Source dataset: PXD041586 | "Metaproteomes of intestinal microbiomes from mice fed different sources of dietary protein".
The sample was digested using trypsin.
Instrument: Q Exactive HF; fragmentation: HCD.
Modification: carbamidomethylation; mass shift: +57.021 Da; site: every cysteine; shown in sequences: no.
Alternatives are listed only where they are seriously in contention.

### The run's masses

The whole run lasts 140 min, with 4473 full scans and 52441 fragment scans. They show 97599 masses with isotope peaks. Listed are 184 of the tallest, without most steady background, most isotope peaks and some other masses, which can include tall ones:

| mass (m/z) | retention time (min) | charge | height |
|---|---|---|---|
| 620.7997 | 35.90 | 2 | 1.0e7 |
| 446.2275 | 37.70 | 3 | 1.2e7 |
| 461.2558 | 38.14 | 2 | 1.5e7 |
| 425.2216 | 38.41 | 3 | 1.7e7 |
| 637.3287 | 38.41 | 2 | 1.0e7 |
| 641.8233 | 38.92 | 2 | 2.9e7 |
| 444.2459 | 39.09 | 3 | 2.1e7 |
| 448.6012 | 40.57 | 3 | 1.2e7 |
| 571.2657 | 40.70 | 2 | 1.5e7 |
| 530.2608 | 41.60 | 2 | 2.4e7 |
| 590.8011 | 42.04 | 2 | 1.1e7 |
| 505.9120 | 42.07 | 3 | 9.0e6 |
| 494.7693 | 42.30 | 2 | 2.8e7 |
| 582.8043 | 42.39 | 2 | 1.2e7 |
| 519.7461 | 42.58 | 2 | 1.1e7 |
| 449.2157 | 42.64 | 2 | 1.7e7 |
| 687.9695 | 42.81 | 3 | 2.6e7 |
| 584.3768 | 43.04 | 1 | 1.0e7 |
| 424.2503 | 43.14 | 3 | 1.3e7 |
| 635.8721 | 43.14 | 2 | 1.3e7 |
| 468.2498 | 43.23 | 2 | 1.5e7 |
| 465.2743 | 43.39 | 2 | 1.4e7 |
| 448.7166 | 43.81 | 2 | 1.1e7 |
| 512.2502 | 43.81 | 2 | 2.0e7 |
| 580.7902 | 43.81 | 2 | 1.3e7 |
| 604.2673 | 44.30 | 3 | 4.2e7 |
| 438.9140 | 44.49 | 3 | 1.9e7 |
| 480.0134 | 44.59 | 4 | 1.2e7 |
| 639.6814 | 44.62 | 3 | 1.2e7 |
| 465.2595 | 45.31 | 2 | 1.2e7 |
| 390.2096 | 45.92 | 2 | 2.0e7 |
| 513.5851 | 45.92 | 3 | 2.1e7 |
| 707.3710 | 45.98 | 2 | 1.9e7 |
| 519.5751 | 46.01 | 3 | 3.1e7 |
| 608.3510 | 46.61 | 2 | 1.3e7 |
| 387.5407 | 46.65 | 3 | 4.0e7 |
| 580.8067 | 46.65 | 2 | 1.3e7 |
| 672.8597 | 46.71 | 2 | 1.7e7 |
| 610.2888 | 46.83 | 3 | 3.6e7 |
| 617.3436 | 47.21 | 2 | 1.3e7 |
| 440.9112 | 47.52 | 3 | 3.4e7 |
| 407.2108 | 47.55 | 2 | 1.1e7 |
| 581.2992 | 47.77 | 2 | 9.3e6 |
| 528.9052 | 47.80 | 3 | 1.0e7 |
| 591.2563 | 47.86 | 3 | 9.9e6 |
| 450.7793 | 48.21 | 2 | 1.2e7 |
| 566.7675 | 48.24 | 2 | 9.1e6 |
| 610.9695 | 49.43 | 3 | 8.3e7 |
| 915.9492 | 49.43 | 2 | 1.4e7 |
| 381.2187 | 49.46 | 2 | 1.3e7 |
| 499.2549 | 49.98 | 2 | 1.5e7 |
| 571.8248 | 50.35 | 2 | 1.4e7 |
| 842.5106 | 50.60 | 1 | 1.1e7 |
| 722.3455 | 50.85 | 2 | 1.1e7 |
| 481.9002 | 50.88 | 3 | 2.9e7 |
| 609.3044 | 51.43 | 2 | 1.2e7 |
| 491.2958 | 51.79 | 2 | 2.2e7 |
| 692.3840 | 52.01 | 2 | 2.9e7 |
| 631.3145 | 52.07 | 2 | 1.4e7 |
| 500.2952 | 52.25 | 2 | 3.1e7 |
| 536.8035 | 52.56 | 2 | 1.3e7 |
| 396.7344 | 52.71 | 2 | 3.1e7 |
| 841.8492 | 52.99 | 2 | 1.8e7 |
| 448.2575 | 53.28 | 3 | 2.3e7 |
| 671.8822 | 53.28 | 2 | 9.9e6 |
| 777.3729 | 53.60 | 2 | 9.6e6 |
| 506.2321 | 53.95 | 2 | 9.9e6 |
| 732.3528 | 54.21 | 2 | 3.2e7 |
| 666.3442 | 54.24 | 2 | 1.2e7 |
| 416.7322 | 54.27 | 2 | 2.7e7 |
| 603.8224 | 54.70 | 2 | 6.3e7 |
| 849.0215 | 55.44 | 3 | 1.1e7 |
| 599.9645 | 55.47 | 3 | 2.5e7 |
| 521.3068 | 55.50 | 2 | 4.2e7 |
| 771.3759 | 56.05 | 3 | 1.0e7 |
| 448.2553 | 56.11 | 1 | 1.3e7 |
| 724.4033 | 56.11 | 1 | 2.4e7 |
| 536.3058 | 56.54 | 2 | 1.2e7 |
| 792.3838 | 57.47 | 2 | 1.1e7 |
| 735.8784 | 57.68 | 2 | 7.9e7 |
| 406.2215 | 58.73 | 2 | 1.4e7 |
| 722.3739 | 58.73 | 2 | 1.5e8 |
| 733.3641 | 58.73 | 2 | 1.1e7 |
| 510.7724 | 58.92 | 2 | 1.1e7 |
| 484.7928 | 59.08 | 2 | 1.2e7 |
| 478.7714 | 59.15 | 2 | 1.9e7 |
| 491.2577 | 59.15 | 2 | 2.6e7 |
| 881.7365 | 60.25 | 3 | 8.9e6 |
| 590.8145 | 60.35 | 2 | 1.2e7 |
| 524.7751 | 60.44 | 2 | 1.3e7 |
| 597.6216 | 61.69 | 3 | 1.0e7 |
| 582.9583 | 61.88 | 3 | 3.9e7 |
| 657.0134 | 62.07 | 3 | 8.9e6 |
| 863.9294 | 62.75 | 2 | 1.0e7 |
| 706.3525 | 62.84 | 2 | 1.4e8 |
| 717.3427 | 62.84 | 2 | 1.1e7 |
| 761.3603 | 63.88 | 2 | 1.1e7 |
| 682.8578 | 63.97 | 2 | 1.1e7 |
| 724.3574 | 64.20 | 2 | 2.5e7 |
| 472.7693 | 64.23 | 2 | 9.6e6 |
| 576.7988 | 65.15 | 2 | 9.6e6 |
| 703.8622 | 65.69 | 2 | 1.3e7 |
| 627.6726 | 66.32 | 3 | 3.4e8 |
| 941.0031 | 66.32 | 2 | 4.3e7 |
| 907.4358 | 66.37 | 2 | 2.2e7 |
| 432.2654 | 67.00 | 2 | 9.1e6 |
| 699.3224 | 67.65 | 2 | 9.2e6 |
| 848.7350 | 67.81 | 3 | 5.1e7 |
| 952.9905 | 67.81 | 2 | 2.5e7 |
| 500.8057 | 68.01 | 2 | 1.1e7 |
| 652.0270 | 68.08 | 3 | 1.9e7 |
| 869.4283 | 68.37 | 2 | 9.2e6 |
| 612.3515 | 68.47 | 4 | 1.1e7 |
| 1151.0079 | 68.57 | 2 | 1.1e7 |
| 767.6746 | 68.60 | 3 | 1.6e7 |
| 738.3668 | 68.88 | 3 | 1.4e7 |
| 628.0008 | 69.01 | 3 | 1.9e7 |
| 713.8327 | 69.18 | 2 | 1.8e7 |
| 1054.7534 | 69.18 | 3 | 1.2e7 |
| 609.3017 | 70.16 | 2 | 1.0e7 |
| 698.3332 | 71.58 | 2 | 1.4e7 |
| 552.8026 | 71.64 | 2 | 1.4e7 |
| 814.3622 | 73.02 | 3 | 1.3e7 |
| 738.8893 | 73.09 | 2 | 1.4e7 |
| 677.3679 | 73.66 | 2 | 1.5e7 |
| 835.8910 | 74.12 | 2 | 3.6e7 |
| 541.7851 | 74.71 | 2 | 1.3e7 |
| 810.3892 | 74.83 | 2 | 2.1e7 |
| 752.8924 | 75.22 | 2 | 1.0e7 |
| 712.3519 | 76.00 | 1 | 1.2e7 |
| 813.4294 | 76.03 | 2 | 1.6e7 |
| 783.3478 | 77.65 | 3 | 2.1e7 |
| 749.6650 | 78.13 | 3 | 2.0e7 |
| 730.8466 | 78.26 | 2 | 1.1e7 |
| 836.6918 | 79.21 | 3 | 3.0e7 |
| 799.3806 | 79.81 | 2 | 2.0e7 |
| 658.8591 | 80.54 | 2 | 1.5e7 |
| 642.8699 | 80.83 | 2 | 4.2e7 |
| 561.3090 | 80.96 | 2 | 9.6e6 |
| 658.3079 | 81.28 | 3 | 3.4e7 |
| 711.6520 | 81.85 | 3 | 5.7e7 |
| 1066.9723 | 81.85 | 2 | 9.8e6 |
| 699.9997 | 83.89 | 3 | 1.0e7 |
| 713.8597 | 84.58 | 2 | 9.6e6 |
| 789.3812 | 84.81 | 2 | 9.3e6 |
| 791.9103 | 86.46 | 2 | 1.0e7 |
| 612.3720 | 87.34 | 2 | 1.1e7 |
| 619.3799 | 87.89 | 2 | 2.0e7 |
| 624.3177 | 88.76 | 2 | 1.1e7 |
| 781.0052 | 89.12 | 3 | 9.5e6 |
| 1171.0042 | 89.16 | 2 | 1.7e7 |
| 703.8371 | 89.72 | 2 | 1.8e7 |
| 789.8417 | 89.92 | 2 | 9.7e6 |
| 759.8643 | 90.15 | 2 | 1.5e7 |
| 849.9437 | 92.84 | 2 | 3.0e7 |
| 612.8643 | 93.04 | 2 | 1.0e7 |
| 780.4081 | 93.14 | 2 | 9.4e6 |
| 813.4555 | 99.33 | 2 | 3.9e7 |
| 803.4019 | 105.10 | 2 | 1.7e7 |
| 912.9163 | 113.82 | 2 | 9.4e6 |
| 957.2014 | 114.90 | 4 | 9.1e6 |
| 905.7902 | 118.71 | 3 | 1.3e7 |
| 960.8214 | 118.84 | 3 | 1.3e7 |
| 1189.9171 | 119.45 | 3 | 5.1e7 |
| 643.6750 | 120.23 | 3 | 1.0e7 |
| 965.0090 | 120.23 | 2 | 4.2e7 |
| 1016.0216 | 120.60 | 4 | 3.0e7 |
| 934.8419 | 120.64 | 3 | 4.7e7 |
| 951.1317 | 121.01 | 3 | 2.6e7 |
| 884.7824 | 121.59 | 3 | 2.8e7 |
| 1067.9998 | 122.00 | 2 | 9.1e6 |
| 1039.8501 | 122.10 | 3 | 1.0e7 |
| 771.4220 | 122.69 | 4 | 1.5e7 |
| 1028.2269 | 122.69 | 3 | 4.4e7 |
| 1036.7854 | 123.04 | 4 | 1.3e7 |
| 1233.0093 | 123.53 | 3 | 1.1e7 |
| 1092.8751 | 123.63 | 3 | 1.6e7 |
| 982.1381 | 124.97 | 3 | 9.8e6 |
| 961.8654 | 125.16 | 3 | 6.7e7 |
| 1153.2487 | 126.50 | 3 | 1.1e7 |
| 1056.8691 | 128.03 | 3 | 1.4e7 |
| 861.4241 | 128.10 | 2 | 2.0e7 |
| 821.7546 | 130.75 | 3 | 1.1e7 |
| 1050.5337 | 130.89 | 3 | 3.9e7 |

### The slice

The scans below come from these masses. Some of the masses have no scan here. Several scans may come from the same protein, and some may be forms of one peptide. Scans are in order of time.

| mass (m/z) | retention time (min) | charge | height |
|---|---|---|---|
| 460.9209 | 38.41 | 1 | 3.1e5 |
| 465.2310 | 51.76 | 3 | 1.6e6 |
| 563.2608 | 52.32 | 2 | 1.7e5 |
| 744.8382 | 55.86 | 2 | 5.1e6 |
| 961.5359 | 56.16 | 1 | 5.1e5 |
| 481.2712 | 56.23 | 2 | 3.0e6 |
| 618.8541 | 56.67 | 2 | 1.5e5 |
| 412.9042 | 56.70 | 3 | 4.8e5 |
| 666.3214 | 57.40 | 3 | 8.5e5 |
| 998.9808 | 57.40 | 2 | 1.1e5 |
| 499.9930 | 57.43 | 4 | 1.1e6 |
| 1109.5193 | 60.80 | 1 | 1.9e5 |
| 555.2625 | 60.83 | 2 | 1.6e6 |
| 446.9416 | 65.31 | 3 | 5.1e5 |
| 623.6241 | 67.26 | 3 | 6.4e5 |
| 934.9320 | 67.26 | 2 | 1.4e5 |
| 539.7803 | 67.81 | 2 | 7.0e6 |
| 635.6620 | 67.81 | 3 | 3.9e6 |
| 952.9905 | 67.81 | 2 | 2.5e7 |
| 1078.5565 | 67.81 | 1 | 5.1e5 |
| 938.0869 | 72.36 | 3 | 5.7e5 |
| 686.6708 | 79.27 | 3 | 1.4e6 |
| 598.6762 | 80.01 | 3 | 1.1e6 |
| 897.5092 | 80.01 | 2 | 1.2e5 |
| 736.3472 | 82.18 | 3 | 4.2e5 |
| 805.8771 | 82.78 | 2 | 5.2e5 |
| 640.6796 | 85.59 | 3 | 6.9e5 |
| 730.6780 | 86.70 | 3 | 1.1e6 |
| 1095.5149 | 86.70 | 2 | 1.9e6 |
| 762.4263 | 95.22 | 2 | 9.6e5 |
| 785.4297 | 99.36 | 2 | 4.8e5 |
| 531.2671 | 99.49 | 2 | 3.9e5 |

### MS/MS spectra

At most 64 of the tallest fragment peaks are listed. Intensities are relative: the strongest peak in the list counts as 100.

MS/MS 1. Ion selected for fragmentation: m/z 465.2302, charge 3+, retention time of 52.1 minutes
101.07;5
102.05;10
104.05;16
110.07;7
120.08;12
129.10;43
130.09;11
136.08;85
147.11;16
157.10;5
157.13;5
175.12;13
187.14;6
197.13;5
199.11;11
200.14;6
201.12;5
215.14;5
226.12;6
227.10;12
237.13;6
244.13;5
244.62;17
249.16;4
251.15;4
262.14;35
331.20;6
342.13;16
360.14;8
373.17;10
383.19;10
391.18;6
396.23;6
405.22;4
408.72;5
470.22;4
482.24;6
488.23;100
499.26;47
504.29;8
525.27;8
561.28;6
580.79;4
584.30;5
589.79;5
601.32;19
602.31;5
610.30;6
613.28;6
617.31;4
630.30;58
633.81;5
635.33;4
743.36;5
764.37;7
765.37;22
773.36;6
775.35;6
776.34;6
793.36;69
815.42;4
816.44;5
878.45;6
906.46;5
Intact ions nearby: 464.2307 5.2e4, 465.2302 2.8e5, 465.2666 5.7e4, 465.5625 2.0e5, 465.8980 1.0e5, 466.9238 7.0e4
Leading candidate: QRVDMYLPEDK
Probability: 99%
Other possibilities: -
Protein: Sucrase-isomaltase, intestinal (Sis, F8VQM5, Mus musculus)
Fragment annotation:
ion	m/z
y1	147.11
y2	262.14
y3	391.18
y4	488.23
y4++	244.62
y5	601.32
y6	764.37
b4	499.26
b5	630.30
b6	793.36
y1-H2O	129.10
y1-NH3	130.09
y2-H2O	244.13
y3-H2O	373.17
y4-H2O	470.22
b4-NH3	482.24
b5-NH3	613.28
b6-H2O	775.35
b6-NH3	776.34
a1	101.07
a6	765.37
internal-PE-CO	199.11
internal-PE	227.10
internal-PED	342.13
Imm-E	102.05
Imm-M	104.05
Imm-Y	136.08

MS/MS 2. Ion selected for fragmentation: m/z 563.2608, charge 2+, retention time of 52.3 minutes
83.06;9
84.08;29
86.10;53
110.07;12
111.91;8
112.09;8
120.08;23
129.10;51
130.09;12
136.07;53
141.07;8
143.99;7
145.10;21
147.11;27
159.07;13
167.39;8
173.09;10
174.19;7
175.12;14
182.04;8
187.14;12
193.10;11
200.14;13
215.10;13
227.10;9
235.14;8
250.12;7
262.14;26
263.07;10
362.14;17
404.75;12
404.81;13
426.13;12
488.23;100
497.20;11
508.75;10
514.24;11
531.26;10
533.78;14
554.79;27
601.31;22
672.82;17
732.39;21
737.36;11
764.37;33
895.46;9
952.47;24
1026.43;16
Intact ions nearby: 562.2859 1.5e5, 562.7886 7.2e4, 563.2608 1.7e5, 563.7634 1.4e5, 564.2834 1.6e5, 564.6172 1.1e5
Against scan 1, the neutral mass is about 268.16 Da lighter. The peaks in common include that scan's y1, y2, y4, y5 and y6. Moved by the same mass: scan 1's b5 to 362.14 (b3 here).
Leading candidate: VDM[+15.9949]YLPEDK
Probability: 99%
Other possibilities: -
Protein: Sucrase-isomaltase, intestinal (Sis, F8VQM5, Mus musculus)
Fragment annotation:
ion	m/z
y1	147.11
y2	262.14
y4	488.23
y5	601.31
y6	764.37
y8	1026.43
b2	215.10
b3	362.14
y1-H2O	129.10
y1-NH3	130.09
parent-CH4SO++	531.26
internal-PE	227.10
internal-DM[+15.9949]	263.07
internal-DM[+15.9949]Y	426.13
Imm-K-NH3	84.08
Imm-L/I	86.10
Imm-Y	136.07

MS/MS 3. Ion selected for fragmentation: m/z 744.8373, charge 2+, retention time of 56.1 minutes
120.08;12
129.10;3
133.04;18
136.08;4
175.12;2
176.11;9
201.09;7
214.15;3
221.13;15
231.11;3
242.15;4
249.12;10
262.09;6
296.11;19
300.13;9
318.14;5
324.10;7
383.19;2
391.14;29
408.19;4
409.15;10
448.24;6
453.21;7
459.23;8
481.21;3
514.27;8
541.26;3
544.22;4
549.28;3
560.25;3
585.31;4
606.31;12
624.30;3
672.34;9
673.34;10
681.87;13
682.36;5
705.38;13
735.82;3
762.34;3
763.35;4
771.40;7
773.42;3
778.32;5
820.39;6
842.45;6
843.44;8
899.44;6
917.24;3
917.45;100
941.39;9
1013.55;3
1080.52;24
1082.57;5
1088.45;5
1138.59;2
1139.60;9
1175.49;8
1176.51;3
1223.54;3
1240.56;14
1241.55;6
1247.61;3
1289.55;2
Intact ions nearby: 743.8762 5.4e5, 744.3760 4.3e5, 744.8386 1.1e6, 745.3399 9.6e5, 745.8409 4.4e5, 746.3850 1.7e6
Leading candidate: FTCYPDVGTATEK
Probability: 99%
Other possibilities: -
Protein: Sucrase-isomaltase, intestinal (Sis, F8VQM5, Mus musculus)
Fragment annotation:
ion	m/z
y4	448.24
y5	549.28
y6	606.31
y7	705.38
y8	820.39
y9	917.45
y9++	459.23
y10	1080.52
y11	1240.56
b2	249.12
b3	409.15
y1-H2O	129.10
y9-H2O	899.44
b2-H2O	231.11
b3-H2O	391.14
a2	221.13
parent-H2O++	735.82
internal-TC	262.09
internal-CY-CO	296.11
internal-CY	324.10
internal-PDVGTA	541.26
Imm-F	120.08
Imm-C(cam)	133.04
Imm-Y	136.08

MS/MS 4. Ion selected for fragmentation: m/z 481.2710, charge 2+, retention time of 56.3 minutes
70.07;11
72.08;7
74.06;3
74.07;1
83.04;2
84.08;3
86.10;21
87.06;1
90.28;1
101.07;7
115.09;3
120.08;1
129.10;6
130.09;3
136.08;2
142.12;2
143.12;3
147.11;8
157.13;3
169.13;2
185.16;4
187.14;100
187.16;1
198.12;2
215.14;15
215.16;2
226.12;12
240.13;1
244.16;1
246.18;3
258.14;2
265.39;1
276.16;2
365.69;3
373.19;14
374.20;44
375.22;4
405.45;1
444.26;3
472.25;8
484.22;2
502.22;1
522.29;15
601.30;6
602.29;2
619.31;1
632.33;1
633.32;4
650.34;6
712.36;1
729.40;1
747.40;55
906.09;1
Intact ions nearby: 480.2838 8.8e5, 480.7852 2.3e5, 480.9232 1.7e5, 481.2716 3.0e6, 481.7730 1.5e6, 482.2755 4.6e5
Leading candidate: TLPQFVEK
Probability: 99%
Other possibilities: -
Protein: Sucrase-isomaltase, intestinal (Sis, F8VQM5, Mus musculus)
Fragment annotation:
ion	m/z
y1	147.11
y2	276.16
y3	375.22
y4	522.29
y5	650.34
y6	747.40
y6++	374.20
b2	215.14
y1-H2O	129.10
y1-NH3	130.09
y2-H2O	258.14
y5-H2O	632.33
y5-NH3	633.32
y6-H2O	729.40
y6-NH3++	365.69
a1	74.06
a2	187.14
internal-PQ-CO	198.12
internal-PQ	226.12
internal-PQF	373.19
internal-PQFV	472.25
internal-PQFVE	601.30
Imm-P	70.07
Imm-V	72.08
Imm-K-NH3	84.08
Imm-L/I	86.10
Imm-Q	101.07
Imm-F	120.08

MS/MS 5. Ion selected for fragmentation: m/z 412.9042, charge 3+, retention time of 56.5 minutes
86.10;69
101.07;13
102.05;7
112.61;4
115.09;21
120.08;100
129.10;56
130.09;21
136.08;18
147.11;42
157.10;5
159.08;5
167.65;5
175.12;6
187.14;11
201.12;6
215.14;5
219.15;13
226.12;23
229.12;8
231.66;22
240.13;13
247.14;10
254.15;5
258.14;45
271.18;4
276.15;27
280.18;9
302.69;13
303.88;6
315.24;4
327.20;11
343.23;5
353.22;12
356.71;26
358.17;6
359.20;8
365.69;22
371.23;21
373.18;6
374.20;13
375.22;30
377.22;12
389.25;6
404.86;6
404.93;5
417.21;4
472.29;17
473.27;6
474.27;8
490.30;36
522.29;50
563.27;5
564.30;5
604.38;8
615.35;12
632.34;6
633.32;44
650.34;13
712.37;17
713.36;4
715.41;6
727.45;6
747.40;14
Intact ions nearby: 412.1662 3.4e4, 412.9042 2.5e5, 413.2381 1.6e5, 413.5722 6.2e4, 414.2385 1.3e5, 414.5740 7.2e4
Against scan 4, the neutral mass is about 275.16 Da heavier. Shared peaks include scan 4's y1, y2, y3, y4, y5, y6 and y6++. Shifted by that mass: scan 4's b2 to 490.30 (b4 here).
Leading candidate: FKTLPQFVEK
Probability: 99%
Other possibilities: -
Protein: Sucrase-isomaltase, intestinal (Sis, F8VQM5, Mus musculus)
Fragment annotation:
ion	m/z
y1	147.11
y2	276.15
y3	375.22
y4	522.29
y5	650.34
y6	747.40
y6++	374.20
b3	377.22
b4	490.30
b6	715.41
y1-H2O	129.10
y1-NH3	130.09
y2-H2O	258.14
y5-H2O	632.34
y5-NH3	633.32
y6-NH3++	365.69
b3-H2O	359.20
b4-H2O	472.29
b4-NH3	473.27
internal-TL-CO	187.14
internal-VE-CO	201.12
internal-TL	215.14
internal-FV-CO	219.15
internal-PQ	226.12
internal-VE	229.12
internal-FV	247.14
internal-KTL	343.23
internal-PQF	373.18
Imm-L/I	86.10
Imm-Q	101.07
Imm-E	102.05
Imm-F	120.08

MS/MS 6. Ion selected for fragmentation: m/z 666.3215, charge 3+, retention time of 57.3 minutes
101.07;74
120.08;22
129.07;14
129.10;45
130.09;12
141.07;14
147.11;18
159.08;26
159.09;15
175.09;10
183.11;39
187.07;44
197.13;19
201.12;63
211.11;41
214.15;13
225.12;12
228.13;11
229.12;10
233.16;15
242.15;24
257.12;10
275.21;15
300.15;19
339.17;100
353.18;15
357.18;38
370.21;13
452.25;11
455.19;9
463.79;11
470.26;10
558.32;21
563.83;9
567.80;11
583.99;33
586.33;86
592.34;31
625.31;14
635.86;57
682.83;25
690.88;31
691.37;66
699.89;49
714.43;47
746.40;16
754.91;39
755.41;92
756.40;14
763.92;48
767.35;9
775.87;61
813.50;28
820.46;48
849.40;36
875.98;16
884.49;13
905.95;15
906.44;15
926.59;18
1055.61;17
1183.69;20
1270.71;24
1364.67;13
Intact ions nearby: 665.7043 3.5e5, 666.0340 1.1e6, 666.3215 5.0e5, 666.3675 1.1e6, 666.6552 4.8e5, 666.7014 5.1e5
Leading candidate: GELFWDDGESKDTIEKK
Probability: 99%
Other possibilities: -
Protein: Sucrase-isomaltase, intestinal (Sis, F8VQM5, Mus musculus)
Fragment annotation:
ion	m/z
y1	147.11
y2	275.21
y10++	567.80
y11++	625.31
y12++	682.83
y13++	775.87
y14++	849.40
y15++	905.95
b2	187.07
b3	300.15
y1-H2O	129.10
y1-NH3	130.09
y13-NH3++	767.35
a2	159.08
Imm-F	120.08
Imm-W	159.09

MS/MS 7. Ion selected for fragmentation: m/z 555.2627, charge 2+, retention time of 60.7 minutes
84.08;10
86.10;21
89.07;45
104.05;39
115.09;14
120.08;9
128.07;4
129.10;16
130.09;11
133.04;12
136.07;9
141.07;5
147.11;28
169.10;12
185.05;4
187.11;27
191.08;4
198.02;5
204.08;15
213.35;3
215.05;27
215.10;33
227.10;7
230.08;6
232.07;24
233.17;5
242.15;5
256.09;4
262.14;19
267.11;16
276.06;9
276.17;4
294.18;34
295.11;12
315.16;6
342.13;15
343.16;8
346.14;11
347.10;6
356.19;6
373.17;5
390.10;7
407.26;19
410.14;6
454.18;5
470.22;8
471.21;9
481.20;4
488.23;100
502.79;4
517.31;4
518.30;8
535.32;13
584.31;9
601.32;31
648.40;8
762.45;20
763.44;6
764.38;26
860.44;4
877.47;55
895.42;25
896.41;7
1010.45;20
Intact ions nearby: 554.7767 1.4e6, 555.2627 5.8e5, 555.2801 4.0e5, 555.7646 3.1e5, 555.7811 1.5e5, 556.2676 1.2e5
Relative to scan 2, this peptide measures about 16.00 Da lighter. The peaks in common include that scan's b2, y1, y2, y4, y5 and y6. Shifted by that mass: scan 2's b3 to 346.14, y8 to 1010.45.
Leading candidate: VDMYLPEDK
Probability: 99%
Other possibilities: -
Protein: Sucrase-isomaltase, intestinal (Sis, F8VQM5, Mus musculus)
Fragment annotation:
ion	m/z
y1	147.11
y2	262.14
y4	488.23
y5	601.32
y6	764.38
y7	895.42
y8	1010.45
b2	215.10
b3	346.14
y1-H2O	129.10
y1-NH3	130.09
y3-H2O	373.17
y4-H2O	470.22
y4-NH3	471.21
a2	187.11
internal-PE	227.10
internal-MY-CO	267.11
internal-MY	295.11
internal-PED	342.13
internal-DMY	410.14
Imm-K-NH3	84.08
Imm-L/I	86.10
Imm-M	104.05
Imm-Y	136.07

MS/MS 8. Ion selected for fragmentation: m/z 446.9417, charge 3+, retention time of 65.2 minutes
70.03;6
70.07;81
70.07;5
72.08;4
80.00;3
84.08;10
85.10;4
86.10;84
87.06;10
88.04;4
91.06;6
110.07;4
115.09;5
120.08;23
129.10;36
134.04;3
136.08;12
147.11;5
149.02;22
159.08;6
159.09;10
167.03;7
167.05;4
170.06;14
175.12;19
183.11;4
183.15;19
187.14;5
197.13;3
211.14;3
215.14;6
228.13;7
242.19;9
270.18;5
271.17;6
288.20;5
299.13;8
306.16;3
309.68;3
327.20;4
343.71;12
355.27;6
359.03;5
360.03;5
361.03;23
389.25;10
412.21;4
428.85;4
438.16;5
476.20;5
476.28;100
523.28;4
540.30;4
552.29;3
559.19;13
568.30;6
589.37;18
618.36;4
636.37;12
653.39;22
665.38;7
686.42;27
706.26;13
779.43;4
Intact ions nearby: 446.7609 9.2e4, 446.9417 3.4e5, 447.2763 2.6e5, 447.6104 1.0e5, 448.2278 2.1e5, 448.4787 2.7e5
Leading candidate: IKLPSNPISTLR
Probability: 99%
Other possibilities: -
Protein: Sucrase-isomaltase, intestinal (Sis, F8VQM5, Mus musculus)
Fragment annotation:
ion	m/z
y1	175.12
y2	288.20
y3	389.25
y4	476.28
y5	589.37
y6	686.42
y6++	343.71
b2	242.19
b3	355.27
b5++	270.18
b6	653.39
b6++	327.20
y2-NH3	271.17
b6-NH3	636.37
internal-LP-CO	183.15
internal-TL-CO	187.14
internal-TL-H2O	197.13
internal-LP	211.14
internal-TL	215.14
internal-PSN	299.13
internal-LPSN	412.21
Imm-P	70.07
Imm-K-NH3	84.08
Imm-L/I	86.10
Imm-N	87.06

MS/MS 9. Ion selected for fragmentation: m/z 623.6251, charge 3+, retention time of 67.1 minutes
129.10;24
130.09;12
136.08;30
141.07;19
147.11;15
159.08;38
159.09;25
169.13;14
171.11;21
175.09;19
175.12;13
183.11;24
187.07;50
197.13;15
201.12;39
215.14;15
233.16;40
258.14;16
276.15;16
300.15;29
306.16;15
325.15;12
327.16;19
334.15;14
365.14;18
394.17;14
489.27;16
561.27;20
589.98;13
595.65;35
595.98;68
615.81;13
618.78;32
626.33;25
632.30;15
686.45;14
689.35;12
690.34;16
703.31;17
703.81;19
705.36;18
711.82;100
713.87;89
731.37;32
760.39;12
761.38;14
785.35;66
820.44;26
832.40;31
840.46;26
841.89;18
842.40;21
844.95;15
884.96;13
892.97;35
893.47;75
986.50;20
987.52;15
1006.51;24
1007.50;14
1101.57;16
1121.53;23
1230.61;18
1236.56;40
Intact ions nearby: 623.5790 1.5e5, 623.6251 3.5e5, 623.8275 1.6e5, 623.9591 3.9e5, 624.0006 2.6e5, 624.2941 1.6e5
Compared with scan 6, the neutral mass is about 128.09 Da lighter. Shared peaks include that scan's b2, b3 and y1. Shifted by that mass, divided by the ion's charge: scan 6's y11++ to 561.27 (y10++ here), y12++ to 618.78 (y11++ here), y13++ to 711.82 (y12++ here), y14++ to 785.35 (y13++ here), y15++ to 841.89 (y14++ here).
Leading candidate: GELFWDDGESKDTIEK
Probability: 99%
Other possibilities: -
Protein: Sucrase-isomaltase, intestinal (Sis, F8VQM5, Mus musculus)
Fragment annotation:
ion	m/z
y1	147.11
y2	276.15
y7	820.44
y10	1121.53
y10++	561.27
y11	1236.56
y11++	618.78
y12++	711.82
y13++	785.35
y14++	841.89
b2	187.07
b3	300.15
y1-H2O	129.10
y1-NH3	130.09
y2-H2O	258.14
y12-NH3++	703.31
a2	159.08
Imm-W	159.09
y12-NH3++ isotope	703.81
y14++ isotope	842.40
Likely co-fragmented peptide: VASSVPVENFTIHGGLSR (3+, m/z 624.00): b2 171.11, y1 175.12, y5 489.27, y6 626.33, y10 1101.57, y11 1230.61

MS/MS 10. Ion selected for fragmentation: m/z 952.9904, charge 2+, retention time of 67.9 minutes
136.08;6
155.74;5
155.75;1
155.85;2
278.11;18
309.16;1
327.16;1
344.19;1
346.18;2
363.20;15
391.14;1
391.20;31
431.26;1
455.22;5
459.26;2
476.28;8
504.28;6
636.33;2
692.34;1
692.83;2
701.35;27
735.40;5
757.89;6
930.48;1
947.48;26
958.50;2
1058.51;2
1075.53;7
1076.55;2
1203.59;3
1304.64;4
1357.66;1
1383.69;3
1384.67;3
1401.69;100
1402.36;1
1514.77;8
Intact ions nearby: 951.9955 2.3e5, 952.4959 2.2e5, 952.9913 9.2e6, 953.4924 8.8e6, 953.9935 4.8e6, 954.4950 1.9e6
Leading candidate: GGYIIPTQQPDVTTTASR
Probability: 99%
Other possibilities: -
Protein: Sucrase-isomaltase, intestinal (Sis, F8VQM5, Mus musculus)
Fragment annotation:
ion	m/z
y6	636.33
y7	735.40
y9	947.48
y10	1075.53
y11	1203.59
y12	1304.64
y13	1401.69
y13++	701.35
y14	1514.77
y14++	757.89
b3	278.11
b4	391.20
b5	504.28
b9	958.50
y10-NH3	1058.51
y13-NH3	1384.67
y13-H2O++	692.34
y13-NH3++	692.83
a4	363.20
a5	476.28
internal-PTQ-H2O	309.16
internal-PTQ	327.16
internal-PTQQ	455.22
Imm-Y	136.08

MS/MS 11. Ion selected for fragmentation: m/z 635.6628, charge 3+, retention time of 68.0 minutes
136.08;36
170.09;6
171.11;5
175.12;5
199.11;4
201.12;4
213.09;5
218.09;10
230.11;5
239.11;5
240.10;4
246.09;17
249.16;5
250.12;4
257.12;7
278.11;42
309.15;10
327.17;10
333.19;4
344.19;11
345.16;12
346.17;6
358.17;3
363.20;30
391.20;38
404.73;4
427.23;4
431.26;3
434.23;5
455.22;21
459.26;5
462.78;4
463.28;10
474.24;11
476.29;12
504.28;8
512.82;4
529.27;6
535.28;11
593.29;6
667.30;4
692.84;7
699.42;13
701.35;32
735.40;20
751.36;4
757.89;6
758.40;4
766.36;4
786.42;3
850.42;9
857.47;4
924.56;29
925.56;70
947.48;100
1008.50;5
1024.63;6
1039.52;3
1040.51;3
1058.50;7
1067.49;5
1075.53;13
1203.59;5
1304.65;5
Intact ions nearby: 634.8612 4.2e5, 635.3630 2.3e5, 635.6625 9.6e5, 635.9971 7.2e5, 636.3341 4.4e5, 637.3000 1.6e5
Same neutral mass as scan 10, at another charge and at about the same time. Recurring here: scan 10's b5, y7, y9, y10, y11, y12, y13++ and y14++.
Leading candidate: GGYIIPTQQPDVTTTASR
Probability: 99%
Other possibilities: -
Protein: Sucrase-isomaltase, intestinal (Sis, F8VQM5, Mus musculus)
Fragment annotation:
ion	m/z
y1	175.12
y3	333.19
y4	434.23
y5	535.28
y7	735.40
y8	850.42
y9	947.48
y9++	474.24
y10	1075.53
y11	1203.59
y12	1304.65
y13++	701.35
y14++	757.89
b3	278.11
b4	391.20
b5	504.28
y10-NH3	1058.50
y10-H2O++	529.27
y11-H2O++	593.29
y13-NH3++	692.84
a3	250.12
a4	363.20
a5	476.29
internal-PT-CO	171.11
internal-PT	199.11
internal-VT	201.12
internal-PD	213.09
internal-TQ	230.11
internal-QQ	257.12
internal-PTQ-H2O	309.15
internal-PTQ	327.17
internal-TQQ	358.17
internal-PTQQ	455.22
internal-PTQQPD	667.30
Imm-Y	136.08

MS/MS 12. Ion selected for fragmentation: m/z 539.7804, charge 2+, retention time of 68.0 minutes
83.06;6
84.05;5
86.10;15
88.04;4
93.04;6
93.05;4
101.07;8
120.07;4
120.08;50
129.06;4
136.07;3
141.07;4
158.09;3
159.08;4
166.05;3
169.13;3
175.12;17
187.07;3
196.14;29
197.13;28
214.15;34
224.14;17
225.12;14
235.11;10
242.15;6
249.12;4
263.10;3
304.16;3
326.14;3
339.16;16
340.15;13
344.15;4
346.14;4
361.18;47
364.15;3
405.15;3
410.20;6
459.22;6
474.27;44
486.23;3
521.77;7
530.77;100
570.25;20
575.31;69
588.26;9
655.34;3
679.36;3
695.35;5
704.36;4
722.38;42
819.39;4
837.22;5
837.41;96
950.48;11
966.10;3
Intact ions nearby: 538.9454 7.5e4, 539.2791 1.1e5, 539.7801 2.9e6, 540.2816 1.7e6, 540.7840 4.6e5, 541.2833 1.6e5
Leading candidate: QLDFTIGER
Probability: 99%
Other possibilities: -
Protein: Sucrase-isomaltase, intestinal (Sis, F8VQM5, Mus musculus)
Fragment annotation:
ion	m/z
y1	175.12
y2	304.16
y3	361.18
y4	474.27
y5	575.31
y6	722.38
y7	837.41
y8	950.48
b2	242.15
y1-NH3	158.09
y3-NH3	344.15
y7-H2O	819.39
y7-H2O++	410.20
b2-H2O	224.14
b2-NH3	225.12
b3-H2O	339.16
b3-NH3	340.15
b4-H2O	486.23
b5-NH3	588.26
a1	101.07
a2	214.15
parent-H2O++	530.77
internal-GE-CO	159.08
internal-GE	187.07
internal-DF-CO	235.11
internal-DF	263.10
internal-DFT-H2O	346.14
internal-DFT	364.15
Imm-E-H2O	84.05
Imm-L/I	86.10
Imm-D	88.04
Imm-F	120.08

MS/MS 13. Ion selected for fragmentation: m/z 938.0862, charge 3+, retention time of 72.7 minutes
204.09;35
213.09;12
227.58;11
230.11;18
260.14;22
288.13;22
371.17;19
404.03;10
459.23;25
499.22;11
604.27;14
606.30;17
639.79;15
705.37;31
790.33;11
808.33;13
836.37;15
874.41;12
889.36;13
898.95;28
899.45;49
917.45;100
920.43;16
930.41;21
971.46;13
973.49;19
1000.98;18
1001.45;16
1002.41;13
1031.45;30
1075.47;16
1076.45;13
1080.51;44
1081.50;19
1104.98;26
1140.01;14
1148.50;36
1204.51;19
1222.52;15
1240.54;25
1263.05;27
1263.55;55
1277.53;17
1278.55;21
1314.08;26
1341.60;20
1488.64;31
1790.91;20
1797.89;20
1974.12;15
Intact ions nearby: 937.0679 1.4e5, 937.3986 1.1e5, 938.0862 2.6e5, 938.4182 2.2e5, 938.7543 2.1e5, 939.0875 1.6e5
Relative to scan 3, this peptide measures about 1323.58 Da heavier. The peaks in common include that scan's y6, y7, y9, y9++, y10 and y11.
Leading candidate: WTTQSFSDNEKFTCYPDVGTATEK
Probability: 90%
Other possibilities: -
Protein: Sucrase-isomaltase, intestinal (Sis, F8VQM5, Mus musculus)
Fragment annotation:
ion	m/z
y6	606.30
y7	705.37
y9	917.45
y9++	459.23
y10	1080.51
y11	1240.54
y12	1341.60
y13	1488.64
y16++	930.41
y18++	1031.45
y19++	1104.98
y20++	1148.50
y22++	1263.05
b2	288.13
b5	604.27
y9-H2O	899.45
y11-H2O	1222.52
b3-H2O	371.17
b4-H2O	499.22
a2	260.14
internal-PD	213.09
internal-TQ	230.11
y22++ isotope	1263.55

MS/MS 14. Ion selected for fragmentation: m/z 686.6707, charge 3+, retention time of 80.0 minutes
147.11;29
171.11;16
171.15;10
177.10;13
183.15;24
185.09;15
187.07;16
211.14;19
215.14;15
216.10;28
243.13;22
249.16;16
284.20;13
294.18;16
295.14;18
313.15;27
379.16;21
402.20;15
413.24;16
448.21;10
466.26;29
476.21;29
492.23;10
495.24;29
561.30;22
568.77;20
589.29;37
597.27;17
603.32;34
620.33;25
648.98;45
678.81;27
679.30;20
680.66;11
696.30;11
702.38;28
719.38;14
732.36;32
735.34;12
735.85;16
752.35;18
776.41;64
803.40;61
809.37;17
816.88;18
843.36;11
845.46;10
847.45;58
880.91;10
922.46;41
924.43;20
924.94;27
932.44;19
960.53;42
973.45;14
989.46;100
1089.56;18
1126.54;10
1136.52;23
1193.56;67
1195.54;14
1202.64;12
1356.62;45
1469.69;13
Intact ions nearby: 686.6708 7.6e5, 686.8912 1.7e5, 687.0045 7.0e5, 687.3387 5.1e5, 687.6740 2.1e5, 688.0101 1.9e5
Leading candidate: LPSQYLYGFGEAEHTAFK
Probability: 99%
Other possibilities: -
Protein: Sucrase-isomaltase, intestinal (Sis, F8VQM5, Mus musculus)
Fragment annotation:
ion	m/z
y1	147.11
y2	294.18
y4	466.26
y5	603.32
y6	732.36
y7	803.40
y7++	402.20
y8	932.44
y9	989.46
y9++	495.24
y10	1136.52
y10++	568.77
y11	1193.56
y11++	597.27
y12	1356.62
y12++	678.81
y13	1469.69
y13++	735.34
y14++	816.88
y15++	880.91
y16++	924.43
y17+++	648.98
b2	211.14
b5	589.29
b6	702.38
b8	922.46
b10	1126.54
b7-H2O	847.45
a2	183.15
a5	561.30
parent-H2O+++	680.66
internal-PS	185.09
internal-GE	187.07
internal-SQ	216.10
internal-PSQ-H2O	295.14
internal-PSQ	313.15
internal-SQY	379.16
internal-PSQY	476.21
internal-PSQYLY	752.35
y13++ isotope	735.85

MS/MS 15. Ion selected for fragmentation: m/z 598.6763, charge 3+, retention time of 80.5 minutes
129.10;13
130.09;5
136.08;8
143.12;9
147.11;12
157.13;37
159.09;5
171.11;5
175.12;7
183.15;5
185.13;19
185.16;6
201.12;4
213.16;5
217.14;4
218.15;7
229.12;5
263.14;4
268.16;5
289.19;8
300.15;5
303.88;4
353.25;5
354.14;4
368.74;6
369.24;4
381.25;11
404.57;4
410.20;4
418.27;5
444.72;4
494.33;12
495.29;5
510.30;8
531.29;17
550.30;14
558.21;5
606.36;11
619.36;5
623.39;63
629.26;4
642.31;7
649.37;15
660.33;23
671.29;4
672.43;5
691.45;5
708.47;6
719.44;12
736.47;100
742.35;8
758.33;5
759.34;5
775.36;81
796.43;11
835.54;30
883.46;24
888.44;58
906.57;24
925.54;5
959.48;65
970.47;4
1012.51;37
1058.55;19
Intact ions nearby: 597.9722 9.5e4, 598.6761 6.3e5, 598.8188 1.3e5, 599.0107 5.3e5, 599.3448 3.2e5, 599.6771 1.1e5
Leading candidate: KNPLGLIVALDENQAAK
Probability: 99%
Other possibilities: -
Protein: Sucrase-isomaltase, intestinal (Sis, F8VQM5, Mus musculus)
Fragment annotation:
ion	m/z
y1	147.11
y2	218.15
y3	289.19
y5	531.29
y6	660.33
y7	775.36
y8	888.44
y8++	444.72
y9	959.48
y10	1058.55
b5	510.30
b6	623.39
b7	736.47
b7++	368.74
b8	835.54
b8++	418.27
b9	906.57
y1-H2O	129.10
y1-NH3	130.09
y2-NH3	201.12
y6-H2O	642.31
y7-NH3	758.33
b6-NH3	606.36
b7-NH3	719.44
a7	708.47
internal-LG-CO	143.12
internal-AL-CO	157.13
internal-LG	171.11
internal-AL	185.13
internal-IV-CO	185.16
internal-IV	213.16
internal-LD	229.12
internal-PLG	268.16
internal-ALD	300.15
internal-PLGL	381.25
internal-PLGLI	494.33

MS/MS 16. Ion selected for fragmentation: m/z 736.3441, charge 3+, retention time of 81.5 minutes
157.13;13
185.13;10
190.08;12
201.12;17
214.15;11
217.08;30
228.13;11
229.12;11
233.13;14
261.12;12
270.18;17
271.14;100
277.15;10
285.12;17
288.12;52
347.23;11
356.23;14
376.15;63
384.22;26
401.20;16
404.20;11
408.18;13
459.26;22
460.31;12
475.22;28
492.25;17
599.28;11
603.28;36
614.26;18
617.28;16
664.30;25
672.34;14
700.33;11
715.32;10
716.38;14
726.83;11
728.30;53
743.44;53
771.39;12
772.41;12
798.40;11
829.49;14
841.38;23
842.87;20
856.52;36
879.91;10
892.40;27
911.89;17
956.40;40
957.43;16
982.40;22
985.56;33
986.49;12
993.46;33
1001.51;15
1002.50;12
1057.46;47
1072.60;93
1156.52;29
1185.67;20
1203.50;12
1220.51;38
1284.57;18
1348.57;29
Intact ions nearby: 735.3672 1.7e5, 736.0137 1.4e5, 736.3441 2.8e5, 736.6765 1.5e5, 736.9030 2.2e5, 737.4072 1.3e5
Leading candidate: AAQIPYDVQYTDINYM[+15.9949]ER isolated at M+1
Probability: 99%
Other possibilities: -
Protein: Sucrase-isomaltase, intestinal (Sis, F8VQM5, Mus musculus)
Fragment annotation:
ion	m/z
y4	614.26
y5	728.30
y6	841.38
y7	956.40
y8	1057.46
y9	1220.51
y10	1348.57
y14++	911.89
b3	271.14
b4	384.22
b9	986.49
y8-CH4SO	993.46
y9-CH4SO	1156.52
y9-NH3	1203.50
y10-CH4SO	1284.57
y11-H2O++	715.32
a4	356.23
internal-PYD	376.15
internal-PYDV	475.22
internal-VQYT	492.25
internal-PYDVQ	603.28

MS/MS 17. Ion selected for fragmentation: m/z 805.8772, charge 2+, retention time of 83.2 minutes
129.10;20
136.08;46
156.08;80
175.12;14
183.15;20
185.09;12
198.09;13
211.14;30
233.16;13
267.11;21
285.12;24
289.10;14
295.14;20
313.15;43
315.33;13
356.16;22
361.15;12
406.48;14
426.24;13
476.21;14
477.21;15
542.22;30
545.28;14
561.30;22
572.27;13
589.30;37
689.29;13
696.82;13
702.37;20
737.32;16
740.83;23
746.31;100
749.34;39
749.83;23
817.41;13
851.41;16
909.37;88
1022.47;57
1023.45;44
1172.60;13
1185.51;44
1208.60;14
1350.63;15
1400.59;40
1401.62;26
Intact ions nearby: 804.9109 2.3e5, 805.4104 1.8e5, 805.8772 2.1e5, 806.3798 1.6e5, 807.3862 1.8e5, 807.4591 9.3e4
Relative to scan 14, this peptide measures about 447.25 Da lighter. The peaks in common include scan 14's b2, b5 and b6. Shifted by that mass: scan 14's y5 to 156.08 (y1 here), y7 to 356.16 (y3 here), y9 to 542.22 (y5 here), y10 to 689.29 (y6 here), y11 to 746.31 (y7 here).
Leading candidate: LPSQYLYGFGEAEH
Probability: 99%
Other possibilities: -
Protein: Sucrase-isomaltase, intestinal (Sis, F8VQM5, Mus musculus)
Fragment annotation:
ion	m/z
y1	156.08
y2	285.12
y3	356.16
y5	542.22
y6	689.29
y7	746.31
y8	909.37
y9	1022.47
y10	1185.51
y12	1400.59
y13++	749.34
b2	211.14
b4	426.24
b5	589.30
b6	702.37
y2-H2O	267.11
y13-NH3++	740.83
b5-NH3	572.27
a2	183.15
a5	561.30
internal-PS	185.09
internal-PSQ-H2O	295.14
internal-PSQ	313.15
internal-PSQY	476.21
Imm-Y	136.08

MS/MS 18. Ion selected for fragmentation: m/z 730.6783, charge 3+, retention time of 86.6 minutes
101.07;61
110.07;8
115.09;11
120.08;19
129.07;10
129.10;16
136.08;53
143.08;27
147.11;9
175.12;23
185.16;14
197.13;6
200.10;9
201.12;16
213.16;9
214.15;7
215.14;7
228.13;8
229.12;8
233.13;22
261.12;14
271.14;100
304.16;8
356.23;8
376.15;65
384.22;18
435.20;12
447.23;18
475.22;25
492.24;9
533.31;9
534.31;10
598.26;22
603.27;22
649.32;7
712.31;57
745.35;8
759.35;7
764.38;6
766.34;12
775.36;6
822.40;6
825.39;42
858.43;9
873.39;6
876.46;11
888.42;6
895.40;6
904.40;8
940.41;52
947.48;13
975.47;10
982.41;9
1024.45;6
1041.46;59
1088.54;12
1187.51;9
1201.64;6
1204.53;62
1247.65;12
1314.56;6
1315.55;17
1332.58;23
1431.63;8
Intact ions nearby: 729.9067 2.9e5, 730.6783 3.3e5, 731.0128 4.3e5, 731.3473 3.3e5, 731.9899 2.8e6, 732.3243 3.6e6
Leading candidate: AAQIPYDVQYTDINYMER
Probability: 99%
Other possibilities: -
Protein: Sucrase-isomaltase, intestinal (Sis, F8VQM5, Mus musculus)
Fragment annotation:
ion	m/z
y1	175.12
y2	304.16
y3	435.20
y4	598.26
y5	712.31
y6	825.39
y7	940.41
y8	1041.46
y9	1204.53
y10	1332.58
b2	143.08
b3	271.14
b4	384.22
b8	858.43
y9-NH3	1187.51
y10-NH3	1315.55
a2	115.09
a4	356.23
internal-AQ	200.10
internal-DI-CO	201.12
internal-VQ	228.13
internal-DI	229.12
internal-PY-CO	233.13
internal-PY	261.12
internal-PYD	376.15
internal-PYDV	475.22
internal-VQYT	492.24
internal-PYDVQ	603.27
internal-PYDVQY	766.34
Imm-Q	101.07
Imm-Y	136.08

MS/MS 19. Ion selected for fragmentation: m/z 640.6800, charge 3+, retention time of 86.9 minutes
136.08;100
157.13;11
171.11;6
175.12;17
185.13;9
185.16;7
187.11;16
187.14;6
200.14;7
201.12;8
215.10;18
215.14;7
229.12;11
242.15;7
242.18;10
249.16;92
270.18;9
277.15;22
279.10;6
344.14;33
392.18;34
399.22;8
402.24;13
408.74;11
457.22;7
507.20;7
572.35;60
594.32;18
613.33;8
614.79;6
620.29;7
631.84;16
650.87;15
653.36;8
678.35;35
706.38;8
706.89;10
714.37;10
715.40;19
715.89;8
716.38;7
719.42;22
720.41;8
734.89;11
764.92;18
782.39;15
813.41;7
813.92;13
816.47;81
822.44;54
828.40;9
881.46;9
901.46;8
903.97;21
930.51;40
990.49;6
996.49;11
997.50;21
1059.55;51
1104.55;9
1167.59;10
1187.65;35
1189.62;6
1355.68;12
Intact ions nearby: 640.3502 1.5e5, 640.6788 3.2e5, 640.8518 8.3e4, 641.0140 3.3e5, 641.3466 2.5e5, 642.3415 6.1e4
Leading candidate: LYDVEIKENPFGIQVR
Probability: 99%
Other possibilities: -
Protein: Sucrase-isomaltase, intestinal (Sis, F8VQM5, Mus musculus)
Fragment annotation:
ion	m/z
y1	175.12
y3	402.24
y5	572.35
y6	719.42
y7	816.47
y7++	408.74
y8	930.51
y9	1059.55
y10	1187.65
y10++	594.32
y11++	650.87
y12++	715.40
y13++	764.92
y14++	822.44
y15++	903.97
b2	277.15
b3	392.18
b5	620.29
b9	1104.55
y12-H2O++	706.38
y12-NH3++	706.89
y14-NH3++	813.92
a2	249.16
internal-GI	171.11
internal-DV-CO	187.11
internal-VE-CO	201.12
internal-DV	215.10
internal-VE	229.12
internal-IQ	242.15
internal-IK	242.18
internal-YD	279.10
internal-DVE	344.14
internal-DVEI	457.22
internal-YDVE	507.20
Imm-Y	136.08

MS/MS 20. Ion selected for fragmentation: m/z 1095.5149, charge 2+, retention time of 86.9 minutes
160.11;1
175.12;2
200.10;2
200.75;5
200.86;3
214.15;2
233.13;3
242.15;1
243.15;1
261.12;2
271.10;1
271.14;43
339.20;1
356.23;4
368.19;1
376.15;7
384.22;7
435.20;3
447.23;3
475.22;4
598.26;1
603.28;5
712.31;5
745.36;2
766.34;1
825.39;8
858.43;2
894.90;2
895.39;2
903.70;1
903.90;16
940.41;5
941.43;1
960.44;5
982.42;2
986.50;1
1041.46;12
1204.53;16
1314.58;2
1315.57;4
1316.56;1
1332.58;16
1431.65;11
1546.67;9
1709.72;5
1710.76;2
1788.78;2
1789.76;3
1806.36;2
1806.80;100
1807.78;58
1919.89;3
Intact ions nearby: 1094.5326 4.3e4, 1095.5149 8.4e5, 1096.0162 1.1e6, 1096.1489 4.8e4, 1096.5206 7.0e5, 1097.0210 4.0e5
The same neutral mass as scan 18, at another charge and at about the same time. The peaks in common include scan 18's y3, y4, y5, y6, y7, y8, y9 and y10.
Leading candidate: AAQIPYDVQYTDINYMER
Probability: 99%
Other possibilities: -
Protein: Sucrase-isomaltase, intestinal (Sis, F8VQM5, Mus musculus)
Fragment annotation:
ion	m/z
y1	175.12
y3	435.20
y4	598.26
y5	712.31
y6	825.39
y7	940.41
y8	1041.46
y9	1204.53
y10	1332.58
y11	1431.65
y12	1546.67
y13	1709.72
y14	1806.80
y14++	903.90
y15	1919.89
y15++	960.44
b3	271.14
b4	384.22
b8	858.43
b9	986.50
y10-H2O	1314.58
y10-NH3	1315.57
y14-H2O	1788.78
y14-NH3	1789.76
y14-H2O++	894.90
y14-NH3++	895.39
a3	243.15
a4	356.23
internal-AQ	200.10
internal-QI-CO	214.15
internal-PY-CO	233.13
internal-QI	242.15
internal-PY	261.12
internal-QIP	339.20
internal-PYD	376.15
internal-PYDV	475.22
internal-PYDVQ	603.28

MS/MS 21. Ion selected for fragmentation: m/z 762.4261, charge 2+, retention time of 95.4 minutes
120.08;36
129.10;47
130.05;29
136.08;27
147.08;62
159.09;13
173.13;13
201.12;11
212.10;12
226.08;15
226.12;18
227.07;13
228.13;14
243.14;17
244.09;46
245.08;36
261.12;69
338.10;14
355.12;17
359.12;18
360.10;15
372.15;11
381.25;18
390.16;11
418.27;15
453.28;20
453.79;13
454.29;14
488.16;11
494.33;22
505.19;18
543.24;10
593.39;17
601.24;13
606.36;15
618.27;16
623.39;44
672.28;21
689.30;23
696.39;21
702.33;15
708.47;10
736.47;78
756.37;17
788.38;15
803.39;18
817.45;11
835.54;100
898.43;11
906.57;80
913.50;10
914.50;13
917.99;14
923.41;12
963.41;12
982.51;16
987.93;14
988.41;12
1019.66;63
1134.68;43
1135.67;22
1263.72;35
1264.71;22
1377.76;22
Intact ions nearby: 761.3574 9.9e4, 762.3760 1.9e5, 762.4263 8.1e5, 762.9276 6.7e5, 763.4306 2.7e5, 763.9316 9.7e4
Against scan 15, the neutral mass is about 270.17 Da lighter. The peaks in common include that scan's b6, b7, b8, b8++ and b9. Shifted by that mass: that scan's y5 to 261.12 (y2 here), y6 to 390.16 (y3 here), y7 to 505.19 (y4 here), y8 to 618.27 (y5 here), y9 to 689.30 (y6 here).
Leading candidate: KNPLGLIVALDENQ
Probability: 99%
Other possibilities: -
Protein: Sucrase-isomaltase, intestinal (Sis, F8VQM5, Mus musculus)
Fragment annotation:
ion	m/z
y1	147.08
y2	261.12
y3	390.16
y4	505.19
y5	618.27
y6	689.30
y7	788.38
b2	243.14
b4	453.28
b6	623.39
b7	736.47
b8	835.54
b8++	418.27
b9	906.57
b9++	453.79
b10	1019.66
b11	1134.68
b12	1263.72
b13	1377.76
y1-NH3	130.05
y2-NH3	244.09
y3-H2O	372.15
y4-NH3	488.16
y5-NH3	601.24
y6-NH3	672.28
b2-NH3	226.12
b6-NH3	606.36
internal-NP	212.10
internal-DE-H2O	227.07
internal-DE	245.08
internal-DEN	359.12
internal-PLGL	381.25
internal-PLGLI	494.33
internal-PLGLIV	593.39
b9++ isotope	454.29

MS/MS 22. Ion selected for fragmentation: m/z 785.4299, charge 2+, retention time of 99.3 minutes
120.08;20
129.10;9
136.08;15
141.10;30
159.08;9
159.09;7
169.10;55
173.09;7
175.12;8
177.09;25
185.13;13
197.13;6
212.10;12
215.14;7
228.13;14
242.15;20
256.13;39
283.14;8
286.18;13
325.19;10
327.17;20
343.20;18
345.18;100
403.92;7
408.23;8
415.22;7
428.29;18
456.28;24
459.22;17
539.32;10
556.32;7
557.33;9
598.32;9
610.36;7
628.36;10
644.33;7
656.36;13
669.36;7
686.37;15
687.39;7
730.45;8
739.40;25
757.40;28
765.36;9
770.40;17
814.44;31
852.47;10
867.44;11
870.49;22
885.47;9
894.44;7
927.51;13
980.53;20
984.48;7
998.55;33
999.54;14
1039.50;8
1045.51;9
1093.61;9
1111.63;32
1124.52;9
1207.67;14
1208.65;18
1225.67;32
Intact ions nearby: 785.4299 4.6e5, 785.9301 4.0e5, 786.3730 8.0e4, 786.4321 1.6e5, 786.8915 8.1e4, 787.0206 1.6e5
Leading candidate: LATGITAELQLNPASA
Probability: 99%
Other possibilities: -
Protein: Sucrase-isomaltase, intestinal (Sis, F8VQM5, Mus musculus)
Fragment annotation:
ion	m/z
y2	177.09
y4	345.18
y5	459.22
b2	185.13
b3	286.18
b4	343.20
b5	456.28
b6	557.33
b7	628.36
b8	757.40
b9	870.49
b10	998.55
b11	1111.63
b12	1225.67
y2-H2O	159.08
y4-H2O	327.17
b4-H2O	325.19
b6-H2O	539.32
b7-H2O	610.36
b8-H2O	739.40
b9-H2O	852.47
b10-H2O	980.53
b11-H2O	1093.61
b12-H2O	1207.67
b12-NH3	1208.65
a5	428.29
internal-PA-CO	141.10
internal-PA	169.10
internal-AT	173.09
internal-NP	212.10
internal-LN	228.13
internal-LQ	242.15
internal-PAS	256.13
internal-NPA	283.14

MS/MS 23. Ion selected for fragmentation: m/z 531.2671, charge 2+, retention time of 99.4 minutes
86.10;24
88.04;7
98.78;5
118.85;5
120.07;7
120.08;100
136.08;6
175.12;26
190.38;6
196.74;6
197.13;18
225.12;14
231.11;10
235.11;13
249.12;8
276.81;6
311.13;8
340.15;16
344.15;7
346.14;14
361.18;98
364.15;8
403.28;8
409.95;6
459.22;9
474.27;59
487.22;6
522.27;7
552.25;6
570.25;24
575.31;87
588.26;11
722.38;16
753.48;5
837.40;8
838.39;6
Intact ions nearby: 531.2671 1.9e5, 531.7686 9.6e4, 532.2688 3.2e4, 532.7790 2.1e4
Compared with scan 12, the neutral mass is about 17.03 Da lighter. Shared peaks include that scan's y1, y3, y4, y5, y6 and y7. Moved by the same mass: that scan's b2 to 225.12.
Leading candidate: [-17.0265]-QLDFTIGER
Probability: 99%
Other possibilities: -
Protein: Sucrase-isomaltase, intestinal (Sis, F8VQM5, Mus musculus)
Fragment annotation:
ion	m/z
y1	175.12
y3	361.18
y4	474.27
y5	575.31
y6	722.38
y7	837.40
b2	225.12
b3	340.15
b4	487.22
b5	588.26
y3-NH3	344.15
b5-H2O	570.25
a2	197.13
a4	459.22
parent-H2O++	522.27
internal-FT-H2O	231.11
internal-FT	249.12
internal-DFT-H2O	346.14
internal-DFT	364.15
Imm-L/I	86.10
Imm-D	88.04
Imm-F	120.08

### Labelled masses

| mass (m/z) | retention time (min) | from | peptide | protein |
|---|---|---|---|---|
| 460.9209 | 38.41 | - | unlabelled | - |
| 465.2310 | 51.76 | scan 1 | QRVDMYLPEDK | Sis |
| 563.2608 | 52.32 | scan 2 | VDM[+15.9949]YLPEDK | Sis |
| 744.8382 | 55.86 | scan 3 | FTCYPDVGTATEK | Sis |
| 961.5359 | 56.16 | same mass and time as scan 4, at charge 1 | TLPQFVEK | Sis |
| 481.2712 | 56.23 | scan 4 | TLPQFVEK | Sis |
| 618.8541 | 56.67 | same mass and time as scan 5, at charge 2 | FKTLPQFVEK | Sis |
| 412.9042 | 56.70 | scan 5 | FKTLPQFVEK | Sis |
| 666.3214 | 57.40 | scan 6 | GELFWDDGESKDTIEKK | Sis |
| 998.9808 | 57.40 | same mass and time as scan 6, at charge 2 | GELFWDDGESKDTIEKK | Sis |
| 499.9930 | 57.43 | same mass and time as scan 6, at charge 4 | GELFWDDGESKDTIEKK | Sis |
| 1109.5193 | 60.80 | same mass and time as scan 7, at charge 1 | VDMYLPEDK | Sis |
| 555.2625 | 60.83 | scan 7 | VDMYLPEDK | Sis |
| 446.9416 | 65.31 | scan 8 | IKLPSNPISTLR | Sis |
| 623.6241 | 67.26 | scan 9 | GELFWDDGESKDTIEK | Sis |
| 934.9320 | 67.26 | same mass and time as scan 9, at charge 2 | GELFWDDGESKDTIEK | Sis |
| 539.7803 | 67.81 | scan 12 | QLDFTIGER | Sis |
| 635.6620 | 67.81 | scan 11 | GGYIIPTQQPDVTTTASR | Sis |
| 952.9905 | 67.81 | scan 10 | GGYIIPTQQPDVTTTASR | Sis |
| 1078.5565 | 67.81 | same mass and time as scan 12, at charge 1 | QLDFTIGER | Sis |
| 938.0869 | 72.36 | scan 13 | WTTQSFSDNEKFTCYPDVGTATEK | Sis |
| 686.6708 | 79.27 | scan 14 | LPSQYLYGFGEAEHTAFK | Sis |
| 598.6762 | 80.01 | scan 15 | KNPLGLIVALDENQAAK | Sis |
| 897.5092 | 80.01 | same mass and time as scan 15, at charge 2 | KNPLGLIVALDENQAAK | Sis |
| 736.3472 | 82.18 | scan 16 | AAQIPYDVQYTDINYM[+15.9949]ER isolated at M+1 | Sis |
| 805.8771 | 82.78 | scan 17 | LPSQYLYGFGEAEH | Sis |
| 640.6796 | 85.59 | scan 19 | LYDVEIKENPFGIQVR | Sis |
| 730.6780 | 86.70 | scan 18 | AAQIPYDVQYTDINYMER | Sis |
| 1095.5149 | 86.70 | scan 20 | AAQIPYDVQYTDINYMER | Sis |
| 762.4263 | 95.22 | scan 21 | KNPLGLIVALDENQ | Sis |
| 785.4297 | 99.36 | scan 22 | LATGITAELQLNPASA | Sis |
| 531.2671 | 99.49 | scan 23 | [-17.0265]-QLDFTIGER | Sis |

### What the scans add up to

- Scans 1, 2, 3, 4, 5, 6, 7, 8, 9, 10, 11, 12, 13, 14, 15, 16, 17, 18, 19, 20, 21, 22 and 23: 18 peptides of Sucrase-isomaltase, intestinal (Sis, F8VQM5, Mus musculus). These scans cover residues 766-776, 783-834, 921-944, 982-997, 999-1010, 1053-1068, 1097-1114 and 1239-1275 of its 1818 residues.